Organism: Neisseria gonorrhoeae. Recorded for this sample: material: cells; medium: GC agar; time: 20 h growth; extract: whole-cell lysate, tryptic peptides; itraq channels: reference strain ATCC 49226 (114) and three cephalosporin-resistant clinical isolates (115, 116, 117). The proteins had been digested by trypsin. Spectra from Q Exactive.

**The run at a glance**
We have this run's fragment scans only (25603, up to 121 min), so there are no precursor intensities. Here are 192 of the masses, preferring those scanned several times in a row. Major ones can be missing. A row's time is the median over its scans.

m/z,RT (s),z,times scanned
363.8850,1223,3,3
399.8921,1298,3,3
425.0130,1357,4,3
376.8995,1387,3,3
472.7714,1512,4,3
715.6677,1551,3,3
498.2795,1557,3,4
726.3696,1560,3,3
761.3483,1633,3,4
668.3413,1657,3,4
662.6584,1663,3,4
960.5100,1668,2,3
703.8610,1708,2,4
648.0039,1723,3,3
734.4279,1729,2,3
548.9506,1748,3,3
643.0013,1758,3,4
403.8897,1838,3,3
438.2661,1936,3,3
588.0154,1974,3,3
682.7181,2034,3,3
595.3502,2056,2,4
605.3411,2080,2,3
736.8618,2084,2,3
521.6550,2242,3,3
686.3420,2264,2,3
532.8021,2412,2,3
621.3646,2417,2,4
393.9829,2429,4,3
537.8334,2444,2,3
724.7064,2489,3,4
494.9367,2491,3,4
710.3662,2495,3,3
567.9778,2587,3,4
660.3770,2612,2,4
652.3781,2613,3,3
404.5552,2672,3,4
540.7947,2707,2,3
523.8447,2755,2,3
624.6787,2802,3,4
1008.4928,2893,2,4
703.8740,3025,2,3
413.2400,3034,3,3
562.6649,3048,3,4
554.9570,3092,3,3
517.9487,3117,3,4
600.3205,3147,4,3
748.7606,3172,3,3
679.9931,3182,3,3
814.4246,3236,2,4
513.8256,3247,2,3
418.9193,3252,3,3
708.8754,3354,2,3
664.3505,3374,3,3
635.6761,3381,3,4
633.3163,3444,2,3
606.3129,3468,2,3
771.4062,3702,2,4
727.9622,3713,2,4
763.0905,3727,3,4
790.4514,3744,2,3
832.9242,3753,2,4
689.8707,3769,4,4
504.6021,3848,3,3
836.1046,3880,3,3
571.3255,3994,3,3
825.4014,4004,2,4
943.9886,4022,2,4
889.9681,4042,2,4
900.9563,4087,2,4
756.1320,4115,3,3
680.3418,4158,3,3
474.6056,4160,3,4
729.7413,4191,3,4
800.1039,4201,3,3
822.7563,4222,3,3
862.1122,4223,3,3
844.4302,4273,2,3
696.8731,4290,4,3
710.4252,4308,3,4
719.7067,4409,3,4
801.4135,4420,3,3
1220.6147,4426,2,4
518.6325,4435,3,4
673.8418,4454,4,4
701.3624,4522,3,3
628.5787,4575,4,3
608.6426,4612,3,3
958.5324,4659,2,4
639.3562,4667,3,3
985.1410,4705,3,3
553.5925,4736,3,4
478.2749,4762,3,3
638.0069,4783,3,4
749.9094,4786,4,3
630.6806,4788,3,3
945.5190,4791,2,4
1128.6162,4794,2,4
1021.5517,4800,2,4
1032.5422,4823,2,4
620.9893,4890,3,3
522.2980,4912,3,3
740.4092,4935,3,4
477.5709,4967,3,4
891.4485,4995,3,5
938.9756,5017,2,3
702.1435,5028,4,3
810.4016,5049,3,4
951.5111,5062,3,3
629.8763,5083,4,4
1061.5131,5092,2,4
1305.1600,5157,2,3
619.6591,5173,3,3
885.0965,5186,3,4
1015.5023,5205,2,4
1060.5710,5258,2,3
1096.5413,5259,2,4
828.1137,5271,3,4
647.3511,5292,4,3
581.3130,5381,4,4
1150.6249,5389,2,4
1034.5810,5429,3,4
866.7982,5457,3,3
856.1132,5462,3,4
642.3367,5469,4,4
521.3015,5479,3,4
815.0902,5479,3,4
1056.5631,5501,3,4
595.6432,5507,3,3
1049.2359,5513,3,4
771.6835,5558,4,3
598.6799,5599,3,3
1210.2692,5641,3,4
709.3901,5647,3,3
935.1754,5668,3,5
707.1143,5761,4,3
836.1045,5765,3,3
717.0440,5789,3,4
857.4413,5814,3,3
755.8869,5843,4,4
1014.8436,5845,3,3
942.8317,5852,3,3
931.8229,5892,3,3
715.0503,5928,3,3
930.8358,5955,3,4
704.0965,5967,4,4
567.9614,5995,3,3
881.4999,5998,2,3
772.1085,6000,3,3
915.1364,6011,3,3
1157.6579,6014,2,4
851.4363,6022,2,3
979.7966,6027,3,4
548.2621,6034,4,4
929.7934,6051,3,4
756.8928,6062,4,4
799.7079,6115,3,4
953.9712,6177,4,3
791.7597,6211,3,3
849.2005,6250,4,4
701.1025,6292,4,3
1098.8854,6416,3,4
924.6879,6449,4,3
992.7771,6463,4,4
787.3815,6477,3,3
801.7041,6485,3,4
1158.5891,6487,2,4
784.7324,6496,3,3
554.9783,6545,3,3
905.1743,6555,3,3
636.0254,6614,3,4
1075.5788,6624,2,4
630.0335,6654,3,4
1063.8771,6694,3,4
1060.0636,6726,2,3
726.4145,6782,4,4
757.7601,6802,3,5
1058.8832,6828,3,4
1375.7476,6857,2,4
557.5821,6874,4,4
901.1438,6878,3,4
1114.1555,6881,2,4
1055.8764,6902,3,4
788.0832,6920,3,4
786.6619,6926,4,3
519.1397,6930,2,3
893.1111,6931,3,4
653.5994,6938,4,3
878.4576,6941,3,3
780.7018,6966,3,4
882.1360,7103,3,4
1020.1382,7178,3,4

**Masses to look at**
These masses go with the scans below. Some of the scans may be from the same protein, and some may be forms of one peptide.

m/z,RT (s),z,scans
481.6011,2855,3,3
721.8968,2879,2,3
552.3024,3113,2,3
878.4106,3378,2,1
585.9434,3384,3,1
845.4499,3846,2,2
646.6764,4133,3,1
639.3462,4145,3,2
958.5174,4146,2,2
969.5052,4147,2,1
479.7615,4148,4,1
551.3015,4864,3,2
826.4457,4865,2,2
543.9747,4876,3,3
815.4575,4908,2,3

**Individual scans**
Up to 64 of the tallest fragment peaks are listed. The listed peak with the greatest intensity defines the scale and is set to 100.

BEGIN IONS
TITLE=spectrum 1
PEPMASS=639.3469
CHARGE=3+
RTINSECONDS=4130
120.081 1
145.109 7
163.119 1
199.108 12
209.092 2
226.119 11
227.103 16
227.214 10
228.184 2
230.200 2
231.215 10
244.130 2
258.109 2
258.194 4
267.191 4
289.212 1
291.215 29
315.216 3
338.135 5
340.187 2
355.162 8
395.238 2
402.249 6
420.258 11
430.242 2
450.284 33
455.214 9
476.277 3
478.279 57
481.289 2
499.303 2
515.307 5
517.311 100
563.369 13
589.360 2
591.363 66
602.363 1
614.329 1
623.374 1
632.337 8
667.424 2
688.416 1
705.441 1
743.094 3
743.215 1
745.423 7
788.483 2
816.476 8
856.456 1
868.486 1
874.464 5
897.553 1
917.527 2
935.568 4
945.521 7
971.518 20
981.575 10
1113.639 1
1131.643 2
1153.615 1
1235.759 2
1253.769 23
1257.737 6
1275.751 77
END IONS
Assignment: (+144.10)-IGYLPQEPELDPEK(+144.10), 0.99
Explained peaks: 145.109: intact tag, 199.108: int. EP-CO, 209.092: int. EP-H2O, 226.119: int. PQ, 227.103: int. EP, 230.200: a1, 258.109: int. QE, 258.194: b1, 291.215: y1, 315.216: b2, 340.187: int. PEL, 355.162: int. PQE, 402.249: y2-H2O, 420.258: y2, 450.284: a3, 455.214: int. PELD, 478.279: b3, 499.303: y3-H2O, 517.311: y3, 563.369: a4, 591.363: b4, 614.329: y4-H2O, 632.337: y4, 688.416: b5, 745.423: y5, 788.483: a6, 816.476: b6, 856.456: y6-H2O, 874.464: y6, 917.527: a7, 945.521: b7, 971.518: y7

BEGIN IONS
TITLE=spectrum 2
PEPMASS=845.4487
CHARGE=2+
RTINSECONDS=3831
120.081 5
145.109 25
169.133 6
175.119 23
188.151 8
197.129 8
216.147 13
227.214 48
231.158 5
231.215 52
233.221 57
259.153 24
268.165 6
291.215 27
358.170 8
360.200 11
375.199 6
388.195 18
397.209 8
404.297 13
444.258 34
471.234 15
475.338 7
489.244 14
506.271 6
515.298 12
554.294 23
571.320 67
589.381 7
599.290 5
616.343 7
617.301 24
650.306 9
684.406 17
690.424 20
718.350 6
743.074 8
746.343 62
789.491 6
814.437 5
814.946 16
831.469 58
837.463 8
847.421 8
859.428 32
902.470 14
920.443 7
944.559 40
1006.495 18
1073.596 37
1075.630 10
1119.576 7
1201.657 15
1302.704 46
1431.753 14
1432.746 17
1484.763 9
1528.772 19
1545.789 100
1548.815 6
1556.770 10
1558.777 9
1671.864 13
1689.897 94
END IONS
Assignment: (+144.10)-NETQEIFIPVAER, 0.99
Explained peaks: 120.081: F immonium, 145.109: intact tag, 169.133: int. PV-CO, 175.119: y1, 197.129: int. PV, 231.158: a1, 259.153: b1, 268.165: int. PVA, 358.170: y3-NH3, 360.200: a2, 375.199: y3, 388.195: b2, 397.209: int. PVAE, 471.234: b3-H2O, 489.244: b3, 554.294: y5-NH3, 571.320: y5, 599.290: b4-H2O, 617.301: b4, 684.406: y6, 718.350: a5, 746.343: b5, 831.469: y7, 859.428: b6, 944.559: y8, 1006.495: b7, 1073.596: y9, 1119.576: b8, 1201.657: y10, 1302.704: y11, 1431.753: y12, 1432.746: y12 M+1, 1689.897: parent

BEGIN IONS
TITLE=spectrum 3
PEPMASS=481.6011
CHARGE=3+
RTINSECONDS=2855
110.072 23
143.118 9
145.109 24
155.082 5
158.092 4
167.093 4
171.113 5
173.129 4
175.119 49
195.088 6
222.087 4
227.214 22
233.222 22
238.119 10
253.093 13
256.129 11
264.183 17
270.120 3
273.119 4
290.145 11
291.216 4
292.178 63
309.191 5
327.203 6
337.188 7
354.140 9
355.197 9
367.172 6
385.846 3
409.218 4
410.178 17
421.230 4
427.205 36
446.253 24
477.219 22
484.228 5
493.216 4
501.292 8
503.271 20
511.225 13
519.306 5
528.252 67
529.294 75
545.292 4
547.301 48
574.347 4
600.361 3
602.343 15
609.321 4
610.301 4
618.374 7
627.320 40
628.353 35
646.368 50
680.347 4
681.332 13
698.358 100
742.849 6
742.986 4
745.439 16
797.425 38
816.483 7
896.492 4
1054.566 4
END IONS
Assignment: (+144.10)-FPGTVVAVTHDR, 0.99
Explained peaks: 110.072: H immonium, 143.118: int. VA-CO, 145.109: intact tag, 155.082: int. PG, 158.092: y1-NH3, 171.113: int. VA, 175.119: y1, 238.119: int. PGT-H2O, 253.093: int. HD, 256.129: int. PGT, 264.183: a1, 273.119: y2-NH3, 290.145: y2, 292.178: b1, 354.140: int. THD, 355.197: int. PGTV, 409.218: int. AVTH, 410.178: y3-NH3, 427.205: y3, 446.253: b3, 511.225: y4-NH3, 519.306: a4, 528.252: y4, 529.294: b4-H2O, 547.301: b4, 618.374: a5, 627.320: y5, 628.353: b5-H2O, 646.368: b5, 680.347: y6-H2O, 681.332: y6-NH3, 698.358: y6, 745.439: b6, 797.425: y7, 896.492: y8, 1054.566: y10

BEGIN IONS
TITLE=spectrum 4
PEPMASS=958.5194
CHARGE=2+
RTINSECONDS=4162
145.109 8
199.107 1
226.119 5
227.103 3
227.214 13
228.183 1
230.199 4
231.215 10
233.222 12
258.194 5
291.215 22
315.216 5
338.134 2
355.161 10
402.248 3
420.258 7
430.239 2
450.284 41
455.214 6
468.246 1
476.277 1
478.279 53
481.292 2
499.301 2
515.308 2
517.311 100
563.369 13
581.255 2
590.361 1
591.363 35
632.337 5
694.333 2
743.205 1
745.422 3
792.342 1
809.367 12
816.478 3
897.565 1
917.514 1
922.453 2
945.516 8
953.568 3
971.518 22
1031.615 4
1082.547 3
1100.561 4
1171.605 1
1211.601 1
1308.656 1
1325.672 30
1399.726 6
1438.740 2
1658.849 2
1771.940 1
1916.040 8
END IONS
The same neutral mass as scan 1, in a different charge state. The peaks in common include that scan's b6, b7, y1, y2, y3, y4, y5 and y7.
Assignment: (+144.10)-IGYLPQEPELDPEK(+144.10), 0.99
Explained peaks: 145.109: intact tag, 199.107: int. EP-CO, 226.119: int. PQ, 227.103: int. EP, 230.199: a1, 258.194: b1, 291.215: y1, 315.216: b2, 355.161: int. PQE, 402.248: y2-H2O, 420.258: y2, 450.284: a3, 455.214: int. PELD, 468.246: int. LPQE, 478.279: b3, 499.301: y3-H2O, 517.311: y3, 563.369: a4, 581.255: int. PQEPE, 591.363: b4, 632.337: y4, 745.422: y5, 816.478: b6, 945.516: b7, 971.518: y7, 1082.547: y8-H2O, 1100.561: y8, 1171.605: b9, 1211.601: y9-NH3, 1308.656: y10-NH3, 1325.672: y10, 1399.726: b11, 1658.849: y13, 1916.040: parent

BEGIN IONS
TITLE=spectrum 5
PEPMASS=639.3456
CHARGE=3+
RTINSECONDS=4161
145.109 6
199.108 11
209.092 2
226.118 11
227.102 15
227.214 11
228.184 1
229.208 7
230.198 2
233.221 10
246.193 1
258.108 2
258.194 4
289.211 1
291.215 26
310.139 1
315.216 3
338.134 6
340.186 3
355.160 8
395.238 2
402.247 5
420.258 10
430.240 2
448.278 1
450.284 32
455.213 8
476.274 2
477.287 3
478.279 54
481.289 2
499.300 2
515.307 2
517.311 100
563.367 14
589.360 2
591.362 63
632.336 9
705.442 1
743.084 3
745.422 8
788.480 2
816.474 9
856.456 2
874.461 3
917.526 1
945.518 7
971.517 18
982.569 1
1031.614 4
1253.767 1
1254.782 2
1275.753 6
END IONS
Same precursor as scan 1. Recurring here: scan 1's b7, y1, y2, y3, y4, y5, y6 and y7.
Assignment: (+144.10)-IGYLPQEPELDPEK(+144.10), 0.99
Explained peaks: 145.109: intact tag, 199.108: int. EP-CO, 209.092: int. EP-H2O, 226.118: int. PQ, 227.102: int. EP, 230.198: a1, 258.108: int. QE, 258.194: b1, 291.215: y1, 315.216: b2, 340.186: int. PEL, 355.160: int. PQE, 402.247: y2-H2O, 420.258: y2, 450.284: a3, 455.213: int. PELD, 478.279: b3, 499.300: y3-H2O, 517.311: y3, 563.367: a4, 591.362: b4, 632.336: y4, 745.422: y5, 788.480: a6, 816.474: b6, 856.456: y6-H2O, 874.461: y6, 917.526: a7, 945.518: b7, 971.517: y7

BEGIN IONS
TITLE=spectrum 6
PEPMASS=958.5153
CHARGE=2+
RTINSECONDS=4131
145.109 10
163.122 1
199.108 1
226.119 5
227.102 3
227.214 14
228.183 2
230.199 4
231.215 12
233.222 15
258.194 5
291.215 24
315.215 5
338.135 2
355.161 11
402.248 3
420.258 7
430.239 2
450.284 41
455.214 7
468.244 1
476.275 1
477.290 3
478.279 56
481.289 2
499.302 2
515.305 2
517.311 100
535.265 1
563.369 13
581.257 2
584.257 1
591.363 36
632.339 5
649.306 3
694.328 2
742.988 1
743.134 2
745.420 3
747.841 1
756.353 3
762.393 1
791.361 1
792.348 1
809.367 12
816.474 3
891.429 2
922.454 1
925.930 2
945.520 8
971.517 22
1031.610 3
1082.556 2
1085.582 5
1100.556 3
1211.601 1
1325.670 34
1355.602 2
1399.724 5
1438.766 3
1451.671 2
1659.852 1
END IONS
The same neutral mass as scan 5, in a different charge state. The peaks in common include that scan's b6, b7, y1, y2, y3, y4, y5 and y7.
Assignment: (+144.10)-IGYLPQEPELDPEK(+144.10), 0.99
Explained peaks: 145.109: intact tag, 199.108: int. EP-CO, 226.119: int. PQ, 227.102: int. EP, 230.199: a1, 258.194: b1, 291.215: y1, 315.215: b2, 355.161: int. PQE, 402.248: y2-H2O, 420.258: y2, 450.284: a3, 455.214: int. PELD, 468.244: int. LPQE, 478.279: b3, 499.302: y3-H2O, 517.311: y3, 563.369: a4, 581.257: int. PQEPE, 591.363: b4, 632.339: y4, 745.420: y5, 816.474: b6, 945.520: b7, 971.517: y7, 1082.556: y8-H2O, 1100.556: y8, 1211.601: y9-NH3, 1325.670: y10, 1399.724: b11, 1438.766: y11

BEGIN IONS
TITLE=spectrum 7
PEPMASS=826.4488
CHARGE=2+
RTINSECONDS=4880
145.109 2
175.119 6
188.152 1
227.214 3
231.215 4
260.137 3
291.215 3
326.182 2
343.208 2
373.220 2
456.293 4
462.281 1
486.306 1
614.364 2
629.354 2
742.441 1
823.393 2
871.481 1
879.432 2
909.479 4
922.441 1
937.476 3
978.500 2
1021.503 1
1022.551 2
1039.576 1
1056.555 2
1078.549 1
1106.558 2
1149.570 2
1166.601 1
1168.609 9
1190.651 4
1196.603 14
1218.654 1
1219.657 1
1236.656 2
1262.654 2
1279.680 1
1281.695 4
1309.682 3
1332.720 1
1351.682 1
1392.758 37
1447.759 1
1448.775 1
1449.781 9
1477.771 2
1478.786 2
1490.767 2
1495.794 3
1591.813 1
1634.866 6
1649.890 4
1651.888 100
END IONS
Assignment: (+144.10)-DILQVGQFEIPAR, carrying a sodium ion in place of a proton (+21.982 Da) at an undetermined site, 0.90
Explained peaks: 145.109: intact tag, 175.119: y1, 260.137: b1, 326.182: y3-NH3, 343.208: y3, 373.220: b2, 456.293: y4, 486.306: b3, 614.364: b4, 922.441: y8-NH3, 1021.503: y9-NH3, 1149.570: y10-NH3, 1166.601: y10, 1168.609: a9, 1196.603: b9, 1262.654: y11-NH3, 1279.680: y11, 1281.695: a10, 1309.682: b10, 1392.758: y12, 1449.781: a12, 1477.771: b12, 1478.786: b12 M+1, 1651.888: parent

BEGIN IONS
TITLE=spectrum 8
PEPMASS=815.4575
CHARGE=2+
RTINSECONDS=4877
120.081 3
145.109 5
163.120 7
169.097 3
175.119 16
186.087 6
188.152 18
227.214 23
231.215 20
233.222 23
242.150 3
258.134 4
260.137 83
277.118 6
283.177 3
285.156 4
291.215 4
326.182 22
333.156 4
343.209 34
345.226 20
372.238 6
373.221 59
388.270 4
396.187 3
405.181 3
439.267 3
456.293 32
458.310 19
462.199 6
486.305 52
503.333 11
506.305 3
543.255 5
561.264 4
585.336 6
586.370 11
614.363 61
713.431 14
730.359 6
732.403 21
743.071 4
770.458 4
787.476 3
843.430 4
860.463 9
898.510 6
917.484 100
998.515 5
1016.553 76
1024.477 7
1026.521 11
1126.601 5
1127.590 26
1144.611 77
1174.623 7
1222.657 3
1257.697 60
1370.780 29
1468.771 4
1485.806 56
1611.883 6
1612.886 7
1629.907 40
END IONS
Relative to scan 7, this peptide measures about 21.98 Da lighter. The peaks in common include scan 7's b1, b2, b3, b4, y1, y3 and y4. Shifted by that mass: that scan's b9 to 1174.623, y10 to 1144.611, y11 to 1257.697, y12 to 1370.780.
Assignment: (+144.10)-DILQVGQFEIPAR, 0.99
Explained peaks: 120.081: F immonium, 145.109: intact tag, 169.097: int. PA, 175.119: y1, 186.087: int. GQ, 242.150: int. LQ, 260.137: b1, 277.118: int. FE, 285.156: int. QVG, 326.182: y3-NH3, 333.156: int. GQF, 343.209: y3, 345.226: a2, 373.221: b2, 439.267: y4-NH3, 456.293: y4, 458.310: a3, 462.199: int. GQFE, 486.305: b3, 585.336: y5, 586.370: a4, 614.363: b4, 713.431: b5, 732.403: y6, 770.458: b6, 843.430: y7-NH3, 860.463: y7, 898.510: b7, 917.484: y8, 1016.553: y9, 1126.601: y10-H2O, 1127.590: y10-NH3, 1144.611: y10, 1174.623: b9, 1257.697: y11, 1370.780: y12, 1629.907: parent

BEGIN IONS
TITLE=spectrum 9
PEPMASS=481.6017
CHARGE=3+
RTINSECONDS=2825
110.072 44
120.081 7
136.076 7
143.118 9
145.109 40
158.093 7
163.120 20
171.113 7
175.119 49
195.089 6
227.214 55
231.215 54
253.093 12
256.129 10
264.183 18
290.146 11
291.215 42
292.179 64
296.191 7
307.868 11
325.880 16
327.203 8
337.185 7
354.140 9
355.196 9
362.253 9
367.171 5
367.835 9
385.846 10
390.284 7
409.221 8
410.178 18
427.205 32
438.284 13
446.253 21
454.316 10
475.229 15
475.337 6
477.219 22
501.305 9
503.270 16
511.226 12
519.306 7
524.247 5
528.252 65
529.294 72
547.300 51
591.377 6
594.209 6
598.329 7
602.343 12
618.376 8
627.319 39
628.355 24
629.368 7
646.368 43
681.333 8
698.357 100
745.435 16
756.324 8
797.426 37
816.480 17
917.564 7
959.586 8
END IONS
The same precursor as scan 3. Recurring here: that scan's b6, y1, y2, y3, y4, y5, y6 and y7.
Assignment: (+144.10)-FPGTVVAVTHDR, 0.99
Explained peaks: 110.072: H immonium, 120.081: F immonium, 143.118: int. VA-CO, 145.109: intact tag, 158.093: y1-NH3, 171.113: int. VA, 175.119: y1, 253.093: int. HD, 256.129: int. PGT, 264.183: a1, 290.146: y2, 292.179: b1, 354.140: int. THD, 355.196: int. PGTV, 409.221: int. AVTH, 410.178: y3-NH3, 427.205: y3, 446.253: b3, 511.226: y4-NH3, 519.306: a4, 528.252: y4, 529.294: b4-H2O, 547.300: b4, 618.376: a5, 627.319: y5, 628.355: b5-H2O, 646.368: b5, 681.333: y6-NH3, 698.357: y6, 745.435: b6, 797.426: y7, 816.480: b7

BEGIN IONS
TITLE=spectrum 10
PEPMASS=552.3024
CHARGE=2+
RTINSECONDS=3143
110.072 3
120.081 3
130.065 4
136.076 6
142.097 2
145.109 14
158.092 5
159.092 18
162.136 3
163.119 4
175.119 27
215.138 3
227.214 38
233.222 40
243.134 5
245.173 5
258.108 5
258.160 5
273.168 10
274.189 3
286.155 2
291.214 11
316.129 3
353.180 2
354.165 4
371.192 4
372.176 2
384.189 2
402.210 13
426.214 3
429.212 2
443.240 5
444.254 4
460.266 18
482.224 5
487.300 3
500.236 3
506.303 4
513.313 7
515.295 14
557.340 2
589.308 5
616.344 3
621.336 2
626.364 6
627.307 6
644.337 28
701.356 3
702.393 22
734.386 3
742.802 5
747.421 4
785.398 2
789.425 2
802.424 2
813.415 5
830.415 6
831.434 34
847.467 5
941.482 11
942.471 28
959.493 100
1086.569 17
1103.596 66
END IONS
Assignment: (+144.10)-QELEWVR, 0.99
Explained peaks: 145.109: intact tag, 158.092: y1-NH3, 159.092: W immonium, 175.119: y1, 245.173: a1, 273.168: b1, 274.189: y2, 286.155: y4-H2O²⁺, 354.165: int. ELE-H2O, 372.176: int. ELE, 402.210: b2, 429.212: int. LEW, 443.240: y3-NH3, 460.266: y3, 487.300: a3, 515.295: b3, 589.308: y4, 616.344: a4, 627.307: b4-NH3, 644.337: b4, 702.393: y5, 802.424: a5, 830.415: b5, 831.434: y6, 1103.596: parent

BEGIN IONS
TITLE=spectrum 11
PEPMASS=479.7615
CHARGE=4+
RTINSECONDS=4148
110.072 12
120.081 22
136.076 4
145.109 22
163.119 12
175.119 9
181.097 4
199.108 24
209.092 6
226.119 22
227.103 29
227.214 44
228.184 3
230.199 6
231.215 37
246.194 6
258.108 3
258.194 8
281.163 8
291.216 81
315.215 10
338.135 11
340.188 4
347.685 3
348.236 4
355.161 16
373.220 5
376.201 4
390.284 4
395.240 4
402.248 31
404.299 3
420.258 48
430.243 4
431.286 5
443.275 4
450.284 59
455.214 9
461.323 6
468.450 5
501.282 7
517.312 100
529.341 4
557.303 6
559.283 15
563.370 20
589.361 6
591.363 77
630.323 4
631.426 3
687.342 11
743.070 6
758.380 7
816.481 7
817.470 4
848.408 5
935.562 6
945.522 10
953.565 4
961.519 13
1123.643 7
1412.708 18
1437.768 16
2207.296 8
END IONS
Same neutral mass as scan 6, at another charge and at about the same time. Shared peaks include that scan's b1, b2, b4, b6, b7, y1, y2 and y3.
Assignment: (+144.10)-IGYLPQEPELDPEK(+144.10), 0.99
Explained peaks: 136.076: Y immonium, 145.109: intact tag, 199.108: int. EP-CO, 209.092: int. EP-H2O, 226.119: int. PQ, 227.103: int. EP, 230.199: a1, 258.108: int. QE, 258.194: b1, 291.216: y1, 315.215: b2, 340.188: int. PEL, 355.161: int. PQE, 402.248: y2-H2O, 420.258: y2, 450.284: a3, 455.214: int. PELD, 517.312: y3, 563.370: a4, 591.363: b4, 816.481: b6, 945.522: b7

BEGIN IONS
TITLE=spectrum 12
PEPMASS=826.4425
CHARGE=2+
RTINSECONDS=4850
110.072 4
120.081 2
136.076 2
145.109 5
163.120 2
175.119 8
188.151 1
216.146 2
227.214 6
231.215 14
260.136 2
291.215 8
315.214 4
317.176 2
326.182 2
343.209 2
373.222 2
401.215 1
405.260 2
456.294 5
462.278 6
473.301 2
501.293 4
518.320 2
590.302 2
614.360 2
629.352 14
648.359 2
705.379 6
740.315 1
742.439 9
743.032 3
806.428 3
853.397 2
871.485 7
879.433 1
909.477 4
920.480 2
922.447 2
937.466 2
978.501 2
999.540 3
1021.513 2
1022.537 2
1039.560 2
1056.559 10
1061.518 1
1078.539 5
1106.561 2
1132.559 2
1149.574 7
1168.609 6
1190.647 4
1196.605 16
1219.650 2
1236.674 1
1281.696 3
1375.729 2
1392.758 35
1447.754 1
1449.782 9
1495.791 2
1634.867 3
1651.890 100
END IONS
The same precursor as scan 7. Recurring here: that scan's b1, b2, b4, b9, y1, y3, y4 and y12.
Assignment: (+144.10)-DILQVGQFEIPAR and a sodium ion in place of a proton (+21.982 Da), position not fixed by the fragments, 0.90
Explained peaks: 120.081: F immonium, 145.109: intact tag, 175.119: y1, 260.136: b1, 326.182: y3-NH3, 343.209: y3, 373.222: b2, 456.294: y4, 614.360: b4, 922.447: y8-NH3, 1021.513: y9-NH3, 1149.574: y10-NH3, 1168.609: a9, 1196.605: b9, 1375.729: y12-NH3, 1392.758: y12, 1651.890: parent

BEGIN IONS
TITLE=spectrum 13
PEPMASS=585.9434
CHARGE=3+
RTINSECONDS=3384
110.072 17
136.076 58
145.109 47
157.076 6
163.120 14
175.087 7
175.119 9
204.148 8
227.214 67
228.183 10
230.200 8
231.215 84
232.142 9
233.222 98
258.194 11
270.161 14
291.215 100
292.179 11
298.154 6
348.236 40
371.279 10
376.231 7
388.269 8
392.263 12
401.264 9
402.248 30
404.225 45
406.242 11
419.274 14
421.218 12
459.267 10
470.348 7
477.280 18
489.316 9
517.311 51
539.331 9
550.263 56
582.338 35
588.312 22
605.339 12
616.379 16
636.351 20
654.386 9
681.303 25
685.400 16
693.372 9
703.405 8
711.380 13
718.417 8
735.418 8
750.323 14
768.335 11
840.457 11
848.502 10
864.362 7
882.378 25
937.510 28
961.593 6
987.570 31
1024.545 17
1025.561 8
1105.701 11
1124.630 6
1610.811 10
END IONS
Assignment: (+144.10)-FEEMSNYEYQK(+144.10), 0.99
Explained peaks: 136.076: Y immonium, 145.109: intact tag, 291.215: y1, 292.179: b1, 401.264: y2-H2O, 402.248: y2-NH3, 419.274: y2, 421.218: b2, 550.263: b3, 582.338: y3, 681.303: b4, 693.372: y4-H2O, 711.380: y4, 750.323: b5-H2O, 768.335: b5, 864.362: b6-H2O, 882.378: b6

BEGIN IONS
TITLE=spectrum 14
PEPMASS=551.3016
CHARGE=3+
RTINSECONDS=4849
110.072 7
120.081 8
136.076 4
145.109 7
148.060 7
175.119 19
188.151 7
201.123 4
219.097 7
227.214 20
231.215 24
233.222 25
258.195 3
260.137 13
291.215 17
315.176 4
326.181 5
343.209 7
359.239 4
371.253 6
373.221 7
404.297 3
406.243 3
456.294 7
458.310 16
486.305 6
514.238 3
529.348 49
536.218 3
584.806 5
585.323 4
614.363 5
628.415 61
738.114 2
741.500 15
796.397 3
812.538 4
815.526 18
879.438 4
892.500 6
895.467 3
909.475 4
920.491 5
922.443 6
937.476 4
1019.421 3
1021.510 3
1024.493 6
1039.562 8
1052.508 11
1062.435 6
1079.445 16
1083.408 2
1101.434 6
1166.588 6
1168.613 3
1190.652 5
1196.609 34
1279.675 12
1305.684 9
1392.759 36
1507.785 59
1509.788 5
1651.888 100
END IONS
The same neutral mass as scan 7, in a different charge state. Shared peaks include that scan's b4, b9, y1, y3, y4, y10, y11 and y12.
Assignment: (+144.10)-DILQVGQFEIPAR and a sodium ion in place of a proton (+21.982 Da), position not fixed by the fragments, 0.90
Explained peaks: 120.081: F immonium, 145.109: intact tag, 175.119: y1, 260.137: b1, 326.181: y3-NH3, 343.209: y3, 373.221: b2, 456.294: y4, 458.310: a3, 486.305: b3, 614.363: b4, 922.443: y8-NH3, 1021.510: y9-NH3, 1166.588: y10, 1168.613: a9, 1196.609: b9, 1279.675: y11, 1392.759: y12, 1651.888: parent

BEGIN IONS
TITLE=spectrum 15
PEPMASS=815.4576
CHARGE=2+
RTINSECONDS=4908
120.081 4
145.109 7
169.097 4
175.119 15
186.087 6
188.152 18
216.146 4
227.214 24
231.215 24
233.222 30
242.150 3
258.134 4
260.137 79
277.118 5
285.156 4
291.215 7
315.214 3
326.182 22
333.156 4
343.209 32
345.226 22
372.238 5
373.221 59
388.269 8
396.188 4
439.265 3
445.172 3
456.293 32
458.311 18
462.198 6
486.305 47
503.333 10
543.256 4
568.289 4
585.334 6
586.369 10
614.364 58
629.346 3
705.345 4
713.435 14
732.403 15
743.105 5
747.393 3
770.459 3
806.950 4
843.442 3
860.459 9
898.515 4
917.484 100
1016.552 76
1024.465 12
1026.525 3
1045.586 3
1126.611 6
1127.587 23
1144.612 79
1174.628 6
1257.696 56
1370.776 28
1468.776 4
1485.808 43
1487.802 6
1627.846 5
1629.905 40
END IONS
Same precursor as scan 8. Shared peaks include that scan's y5, y6, y7, y8, y9, y10, y11 and y12.
Assignment: (+144.10)-DILQVGQFEIPAR, 0.99
Explained peaks: 120.081: F immonium, 145.109: intact tag, 169.097: int. PA, 175.119: y1, 186.087: int. GQ, 242.150: int. LQ, 260.137: b1, 277.118: int. FE, 285.156: int. QVG, 326.182: y3-NH3, 333.156: int. GQF, 343.209: y3, 345.226: a2, 373.221: b2, 439.265: y4-NH3, 456.293: y4, 458.311: a3, 462.198: int. GQFE, 486.305: b3, 585.334: y5, 586.369: a4, 614.364: b4, 629.346: y11²⁺, 713.435: b5, 732.403: y6, 770.459: b6, 806.950: parent-NH3²⁺, 843.442: y7-NH3, 860.459: y7, 898.515: b7, 917.484: y8, 1016.552: y9, 1045.586: b8, 1126.611: y10-H2O, 1127.587: y10-NH3, 1144.612: y10, 1174.628: b9, 1257.696: y11, 1370.776: y12, 1629.905: parent

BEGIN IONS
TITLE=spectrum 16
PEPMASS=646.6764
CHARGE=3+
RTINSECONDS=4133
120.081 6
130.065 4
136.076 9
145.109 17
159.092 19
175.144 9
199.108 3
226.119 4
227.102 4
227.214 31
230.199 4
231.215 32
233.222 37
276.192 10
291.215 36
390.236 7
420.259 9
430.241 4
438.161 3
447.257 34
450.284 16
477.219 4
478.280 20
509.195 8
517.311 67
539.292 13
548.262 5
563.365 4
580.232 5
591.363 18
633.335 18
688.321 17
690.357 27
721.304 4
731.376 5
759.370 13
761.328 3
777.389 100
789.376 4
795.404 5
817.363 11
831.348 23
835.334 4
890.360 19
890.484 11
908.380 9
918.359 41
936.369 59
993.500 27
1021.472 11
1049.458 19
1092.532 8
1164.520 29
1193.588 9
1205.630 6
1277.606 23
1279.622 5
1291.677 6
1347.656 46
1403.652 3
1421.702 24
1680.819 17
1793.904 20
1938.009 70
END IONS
Compared with scan 4, this peptide measures about 21.98 Da heavier. Recurring here: scan 4's b3, b4, y1, y2 and y3. Shifted by that mass: that scan's b11 to 1421.702, y7 to 993.500, y10 to 1347.656, y13 to 1680.819.
Assignment: (+144.10)-IGYLPQEPELDPEK(+144.10) with a sodium ion in place of a proton (+21.982 Da); the site is not settled, 0.90
Explained peaks: 136.076: Y immonium, 145.109: intact tag, 230.199: a1, 291.215: y1, 420.259: y2, 450.284: a3, 478.280: b3, 517.311: y3, 563.365: a4, 591.363: b4, 993.500: y7, 1347.656: y10, 1421.702: b11, 1680.819: y13, 1938.009: parent

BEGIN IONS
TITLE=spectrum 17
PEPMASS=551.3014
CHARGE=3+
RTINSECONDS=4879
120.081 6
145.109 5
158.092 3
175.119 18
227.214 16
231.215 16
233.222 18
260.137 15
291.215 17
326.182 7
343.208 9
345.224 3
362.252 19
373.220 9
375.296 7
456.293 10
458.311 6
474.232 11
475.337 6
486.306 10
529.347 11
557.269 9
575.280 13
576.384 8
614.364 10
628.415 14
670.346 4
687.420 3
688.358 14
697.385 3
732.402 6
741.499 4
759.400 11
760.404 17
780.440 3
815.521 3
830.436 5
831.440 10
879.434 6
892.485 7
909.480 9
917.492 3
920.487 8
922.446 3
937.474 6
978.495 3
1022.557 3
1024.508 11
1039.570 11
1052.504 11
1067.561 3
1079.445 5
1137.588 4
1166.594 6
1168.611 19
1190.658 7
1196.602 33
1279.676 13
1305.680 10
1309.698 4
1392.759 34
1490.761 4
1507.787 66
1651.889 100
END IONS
Same neutral mass and time as scan 7, whose b4, b9, b10, y3, y4, y10, y11 and y12 are here too. So it is probably the same peptide, although on its own this scan gives no match.
Assignment: no confident match

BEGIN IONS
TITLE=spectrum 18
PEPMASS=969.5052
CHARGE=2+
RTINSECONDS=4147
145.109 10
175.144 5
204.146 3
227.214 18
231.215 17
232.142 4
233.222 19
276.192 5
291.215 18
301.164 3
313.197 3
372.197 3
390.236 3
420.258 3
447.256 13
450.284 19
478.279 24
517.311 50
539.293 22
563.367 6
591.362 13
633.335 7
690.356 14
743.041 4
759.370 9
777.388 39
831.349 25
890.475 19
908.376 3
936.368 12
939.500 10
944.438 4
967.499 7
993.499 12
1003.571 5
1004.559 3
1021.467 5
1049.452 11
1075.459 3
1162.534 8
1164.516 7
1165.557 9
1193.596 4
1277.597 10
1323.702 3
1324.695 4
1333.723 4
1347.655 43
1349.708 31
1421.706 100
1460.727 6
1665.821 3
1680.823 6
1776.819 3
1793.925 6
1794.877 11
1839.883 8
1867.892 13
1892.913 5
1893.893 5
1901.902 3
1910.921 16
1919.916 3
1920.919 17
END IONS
The same neutral mass as scan 16, in a different charge state and at about the same time. A modification may sit on another residue here, which would move the fragments between the two sites. The peaks in common include that scan's b4, b11, y1, y2, y3, y7, y10 and y13.
Assignment: (+144.10)-IGYLPQEPELDPEK(+144.10) plus a sodium ion in place of a proton (+21.982 Da), site not determined, 0.90
Explained peaks: 145.109: intact tag, 291.215: y1, 420.258: y2, 450.284: a3, 478.279: b3, 517.311: y3, 563.367: a4, 591.362: b4, 993.499: y7, 1193.596: b9, 1347.655: y10, 1421.706: b11, 1460.727: y11, 1680.823: y13

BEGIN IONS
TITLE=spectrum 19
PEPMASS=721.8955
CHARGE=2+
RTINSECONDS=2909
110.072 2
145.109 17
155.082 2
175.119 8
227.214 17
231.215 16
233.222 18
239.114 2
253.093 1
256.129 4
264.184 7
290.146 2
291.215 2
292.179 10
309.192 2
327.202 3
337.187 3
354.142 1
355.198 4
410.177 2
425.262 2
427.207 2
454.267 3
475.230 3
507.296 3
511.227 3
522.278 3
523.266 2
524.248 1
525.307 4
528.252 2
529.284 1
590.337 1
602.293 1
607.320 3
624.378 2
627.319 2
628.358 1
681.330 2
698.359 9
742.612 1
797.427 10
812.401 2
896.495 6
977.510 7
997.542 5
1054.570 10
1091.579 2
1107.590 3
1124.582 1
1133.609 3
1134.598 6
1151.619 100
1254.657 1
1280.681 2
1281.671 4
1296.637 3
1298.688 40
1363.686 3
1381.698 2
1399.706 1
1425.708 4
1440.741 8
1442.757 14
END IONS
The same neutral mass as scan 3, in a different charge state. The peaks in common include scan 3's y2, y3, y4, y5, y6, y7, y8 and y10.
Assignment: (+144.10)-FPGTVVAVTHDR, 0.99
Explained peaks: 110.072: H immonium, 145.109: intact tag, 155.082: int. PG, 175.119: y1, 239.114: int. TH, 253.093: int. HD, 256.129: int. PGT, 264.184: a1, 290.146: y2, 292.179: b1, 354.142: int. THD, 355.198: int. PGTV, 410.177: y3-NH3, 427.207: y3, 454.267: int. PGTVV, 511.227: y4-NH3, 525.307: int. PGTVVA, 528.252: y4, 529.284: b4-H2O, 627.319: y5, 628.358: b5-H2O, 681.330: y6-NH3, 698.359: y6, 797.427: y7, 896.495: y8, 997.542: y9, 1054.570: y10, 1133.609: y11-H2O, 1134.598: y11-NH3, 1151.619: y11

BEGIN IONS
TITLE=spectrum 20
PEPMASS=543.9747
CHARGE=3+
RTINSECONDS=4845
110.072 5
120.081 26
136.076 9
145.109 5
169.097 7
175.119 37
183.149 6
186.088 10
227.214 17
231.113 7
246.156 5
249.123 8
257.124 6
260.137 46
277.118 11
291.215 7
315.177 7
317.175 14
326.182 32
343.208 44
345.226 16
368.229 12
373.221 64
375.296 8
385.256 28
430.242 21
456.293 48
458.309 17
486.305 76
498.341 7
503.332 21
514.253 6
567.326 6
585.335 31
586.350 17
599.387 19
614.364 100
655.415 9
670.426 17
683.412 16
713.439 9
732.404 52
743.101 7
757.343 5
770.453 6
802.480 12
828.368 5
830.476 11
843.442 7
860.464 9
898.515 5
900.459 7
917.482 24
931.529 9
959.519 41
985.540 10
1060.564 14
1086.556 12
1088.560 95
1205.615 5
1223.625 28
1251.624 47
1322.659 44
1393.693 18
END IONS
Same neutral mass as scan 15, in a different charge state. Shared peaks include scan 15's b7, y1, y3, y4, y5, y6, y7 and y8.
Assignment: (+144.10)-DILQVGQFEIPAR, 0.99
Explained peaks: 120.081: F immonium, 145.109: intact tag, 169.097: int. PA, 175.119: y1, 186.088: int. GQ, 246.156: y2, 249.123: int. FE-CO, 260.137: b1, 277.118: int. FE, 326.182: y3-NH3, 343.208: y3, 345.226: a2, 373.221: b2, 456.293: y4, 458.309: a3, 486.305: b3, 567.326: y5-H2O, 585.335: y5, 614.364: b4, 713.439: b5, 732.404: y6, 770.453: b6, 843.442: y7-NH3, 860.464: y7, 898.515: b7, 900.459: y8-NH3, 917.482: y8

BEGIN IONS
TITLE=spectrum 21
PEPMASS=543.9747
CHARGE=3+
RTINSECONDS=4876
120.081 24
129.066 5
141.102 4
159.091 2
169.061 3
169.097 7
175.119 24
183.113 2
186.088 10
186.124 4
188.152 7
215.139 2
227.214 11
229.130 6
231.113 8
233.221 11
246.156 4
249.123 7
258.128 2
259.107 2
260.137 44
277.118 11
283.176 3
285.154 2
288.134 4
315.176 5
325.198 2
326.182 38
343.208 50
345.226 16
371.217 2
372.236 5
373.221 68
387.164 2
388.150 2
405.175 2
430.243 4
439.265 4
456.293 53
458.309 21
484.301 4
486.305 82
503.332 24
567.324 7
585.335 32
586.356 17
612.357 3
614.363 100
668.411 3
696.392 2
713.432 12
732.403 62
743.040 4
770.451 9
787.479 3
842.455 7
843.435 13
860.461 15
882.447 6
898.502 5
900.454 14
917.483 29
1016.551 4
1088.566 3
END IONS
Same precursor as scan 20. Recurring here: that scan's y1, y2, y3, y4, y5, y6, y7 and y8.
Assignment: (+144.10)-DILQVGQFEIPAR, 0.99
Explained peaks: 120.081: F immonium, 141.102: int. PA-CO, 169.097: int. PA, 175.119: y1, 186.088: int. GQ, 229.130: y2-NH3, 246.156: y2, 249.123: int. FE-CO, 259.107: int. FE-H2O, 260.137: b1, 277.118: int. FE, 285.154: int. QVG, 325.198: y3-H2O, 326.182: y3-NH3, 343.208: y3, 345.226: a2, 373.221: b2, 387.164: int. QFE-H2O, 405.175: int. QFE, 439.265: y4-NH3, 456.293: y4, 458.309: a3, 486.305: b3, 567.324: y5-H2O, 585.335: y5, 614.363: b4, 713.432: b5, 732.403: y6, 770.451: b6, 842.455: y7-H2O, 843.435: y7-NH3, 860.461: y7, 900.454: y8-NH3, 917.483: y8, 1016.551: y9

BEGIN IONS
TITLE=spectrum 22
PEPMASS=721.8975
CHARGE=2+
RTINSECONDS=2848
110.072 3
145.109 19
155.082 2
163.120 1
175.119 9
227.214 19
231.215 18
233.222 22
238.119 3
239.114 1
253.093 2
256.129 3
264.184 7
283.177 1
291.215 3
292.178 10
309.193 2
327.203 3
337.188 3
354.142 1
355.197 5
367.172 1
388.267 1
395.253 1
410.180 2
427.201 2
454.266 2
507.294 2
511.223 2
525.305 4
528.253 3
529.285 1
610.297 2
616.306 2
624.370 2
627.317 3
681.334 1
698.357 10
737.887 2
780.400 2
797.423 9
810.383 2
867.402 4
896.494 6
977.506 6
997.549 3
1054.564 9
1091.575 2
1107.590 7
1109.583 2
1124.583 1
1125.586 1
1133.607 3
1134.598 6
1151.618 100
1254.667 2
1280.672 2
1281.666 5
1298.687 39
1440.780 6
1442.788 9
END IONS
The same neutral mass as scan 3, at another charge and at about the same time. Recurring here: scan 3's y1, y3, y4, y5, y6, y7, y8 and y10.
Assignment: (+144.10)-FPGTVVAVTHDR, 0.99
Explained peaks: 110.072: H immonium, 145.109: intact tag, 155.082: int. PG, 175.119: y1, 238.119: int. PGT-H2O, 239.114: int. TH, 253.093: int. HD, 256.129: int. PGT, 264.184: a1, 292.178: b1, 354.142: int. THD, 355.197: int. PGTV, 410.180: y3-NH3, 427.201: y3, 454.266: int. PGTVV, 511.223: y4-NH3, 525.305: int. PGTVVA, 528.253: y4, 529.285: b4-H2O, 610.297: y5-NH3, 627.317: y5, 681.334: y6-NH3, 698.357: y6, 780.400: y7-NH3, 797.423: y7, 896.494: y8, 997.549: y9, 1054.564: y10, 1133.607: y11-H2O, 1134.598: y11-NH3, 1151.618: y11, 1442.788: parent

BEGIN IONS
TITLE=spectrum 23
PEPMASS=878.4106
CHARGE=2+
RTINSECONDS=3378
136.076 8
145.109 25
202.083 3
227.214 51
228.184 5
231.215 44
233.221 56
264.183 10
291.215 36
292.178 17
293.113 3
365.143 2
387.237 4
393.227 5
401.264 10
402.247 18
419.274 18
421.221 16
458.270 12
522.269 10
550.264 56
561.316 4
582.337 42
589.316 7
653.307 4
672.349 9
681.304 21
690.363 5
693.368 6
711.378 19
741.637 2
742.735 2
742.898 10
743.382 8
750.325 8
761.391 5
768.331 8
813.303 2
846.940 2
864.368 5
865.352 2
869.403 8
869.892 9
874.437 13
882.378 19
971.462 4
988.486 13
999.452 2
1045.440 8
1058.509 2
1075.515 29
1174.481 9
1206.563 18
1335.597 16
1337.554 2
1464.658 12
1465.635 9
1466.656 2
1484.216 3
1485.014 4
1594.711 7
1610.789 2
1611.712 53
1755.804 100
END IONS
The same neutral mass as scan 13, at another charge and at about the same time. The peaks in common include scan 13's b3, b4, b5, b6, y1, y2, y3 and y4.
Assignment: (+144.10)-FEEMSNYEYQK(+144.10), 0.99
Explained peaks: 136.076: Y immonium, 145.109: intact tag, 202.083: int. SN, 264.183: a1, 291.215: y1, 292.178: b1, 293.113: int. YE, 365.143: int. SNY, 393.227: a2, 401.264: y2-H2O, 402.247: y2-NH3, 419.274: y2, 421.221: b2, 522.269: a3, 550.264: b3, 582.337: y3, 653.307: a4, 681.304: b4, 693.368: y4-H2O, 711.378: y4, 750.325: b5-H2O, 768.331: b5, 864.368: b6-H2O, 865.352: b6-NH3, 869.403: parent-H2O²⁺, 869.892: parent-NH3²⁺, 874.437: y5, 882.378: b6, 971.462: y6-NH3, 988.486: y6, 1045.440: b7, 1075.515: y7, 1174.481: b8, 1206.563: y8, 1335.597: y9, 1337.554: b9, 1464.658: y10, 1755.804: parent

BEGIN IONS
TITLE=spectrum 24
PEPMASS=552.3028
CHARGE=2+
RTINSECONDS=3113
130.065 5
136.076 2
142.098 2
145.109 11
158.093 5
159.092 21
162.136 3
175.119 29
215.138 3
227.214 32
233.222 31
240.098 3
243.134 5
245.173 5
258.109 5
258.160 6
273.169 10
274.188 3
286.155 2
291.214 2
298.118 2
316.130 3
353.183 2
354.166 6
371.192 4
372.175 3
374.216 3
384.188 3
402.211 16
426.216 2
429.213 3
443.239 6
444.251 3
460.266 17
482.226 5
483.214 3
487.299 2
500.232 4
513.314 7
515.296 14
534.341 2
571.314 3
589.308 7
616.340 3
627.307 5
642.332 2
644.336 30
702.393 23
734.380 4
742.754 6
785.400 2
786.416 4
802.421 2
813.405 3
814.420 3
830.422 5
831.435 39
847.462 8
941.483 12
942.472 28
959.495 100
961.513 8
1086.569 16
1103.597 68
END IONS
The same precursor as scan 10. Shared peaks include that scan's b4, b5, y1, y2, y3, y4, y5 and y6.
Assignment: (+144.10)-QELEWVR, 0.99
Explained peaks: 145.109: intact tag, 158.093: y1-NH3, 159.092: W immonium, 175.119: y1, 245.173: a1, 273.169: b1, 274.188: y2, 286.155: y4-H2O²⁺, 354.166: int. ELE-H2O, 372.175: int. ELE, 374.216: a2, 402.211: b2, 429.213: int. LEW, 443.239: y3-NH3, 460.266: y3, 487.299: a3, 515.296: b3, 589.308: y4, 616.340: a4, 627.307: b4-NH3, 644.336: b4, 702.393: y5, 802.421: a5, 814.420: y6-NH3, 830.422: b5, 831.435: y6, 1103.597: parent

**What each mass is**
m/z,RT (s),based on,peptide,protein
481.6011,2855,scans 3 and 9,(+144.10)-FPGTVVAVTHDR,ettA
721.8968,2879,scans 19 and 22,(+144.10)-FPGTVVAVTHDR,ettA
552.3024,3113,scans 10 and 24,(+144.10)-QELEWVR,ettA
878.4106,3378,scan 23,(+144.10)-FEEMSNYEYQK(+144.10),ettA
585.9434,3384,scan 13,(+144.10)-FEEMSNYEYQK(+144.10),ettA
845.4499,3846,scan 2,(+144.10)-NETQEIFIPVAER,ettA
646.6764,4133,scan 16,"(+144.10)-IGYLPQEPELDPEK(+144.10), carrying a sodium ion in place of a proton (+21.982 Da) at an undetermined site",ettA
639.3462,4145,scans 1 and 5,(+144.10)-IGYLPQEPELDPEK(+144.10),ettA
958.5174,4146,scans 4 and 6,(+144.10)-IGYLPQEPELDPEK(+144.10),ettA
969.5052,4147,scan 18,(+144.10)-IGYLPQEPELDPEK(+144.10) with a sodium ion in place of a proton (+21.982 Da) (unlocalised),ettA
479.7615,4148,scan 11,(+144.10)-IGYLPQEPELDPEK(+144.10),ettA
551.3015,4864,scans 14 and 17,(+144.10)-DILQVGQFEIPAR with a sodium ion in place of a proton (+21.982 Da); the site is not settled,ettA
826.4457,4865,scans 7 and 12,(+144.10)-DILQVGQFEIPAR with a sodium ion in place of a proton (+21.982 Da) (unlocalised),ettA
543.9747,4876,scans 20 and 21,(+144.10)-DILQVGQFEIPAR,ettA
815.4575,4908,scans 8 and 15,(+144.10)-DILQVGQFEIPAR,ettA

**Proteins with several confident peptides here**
- Scans 1, 2, 3, 4, 5, 6, 7, 8, 9, 10, 11, 12, 13, 14, 15, 16, 18, 19, 20, 21, 22, 23 and 24: 6 peptides of Energy-dependent translational throttle protein EttA (ettA, A0AB74ED21). These scans cover residues 72-85, 211-222, 274-280, 297-307, 309-321 and 416-428 of its 558 residues.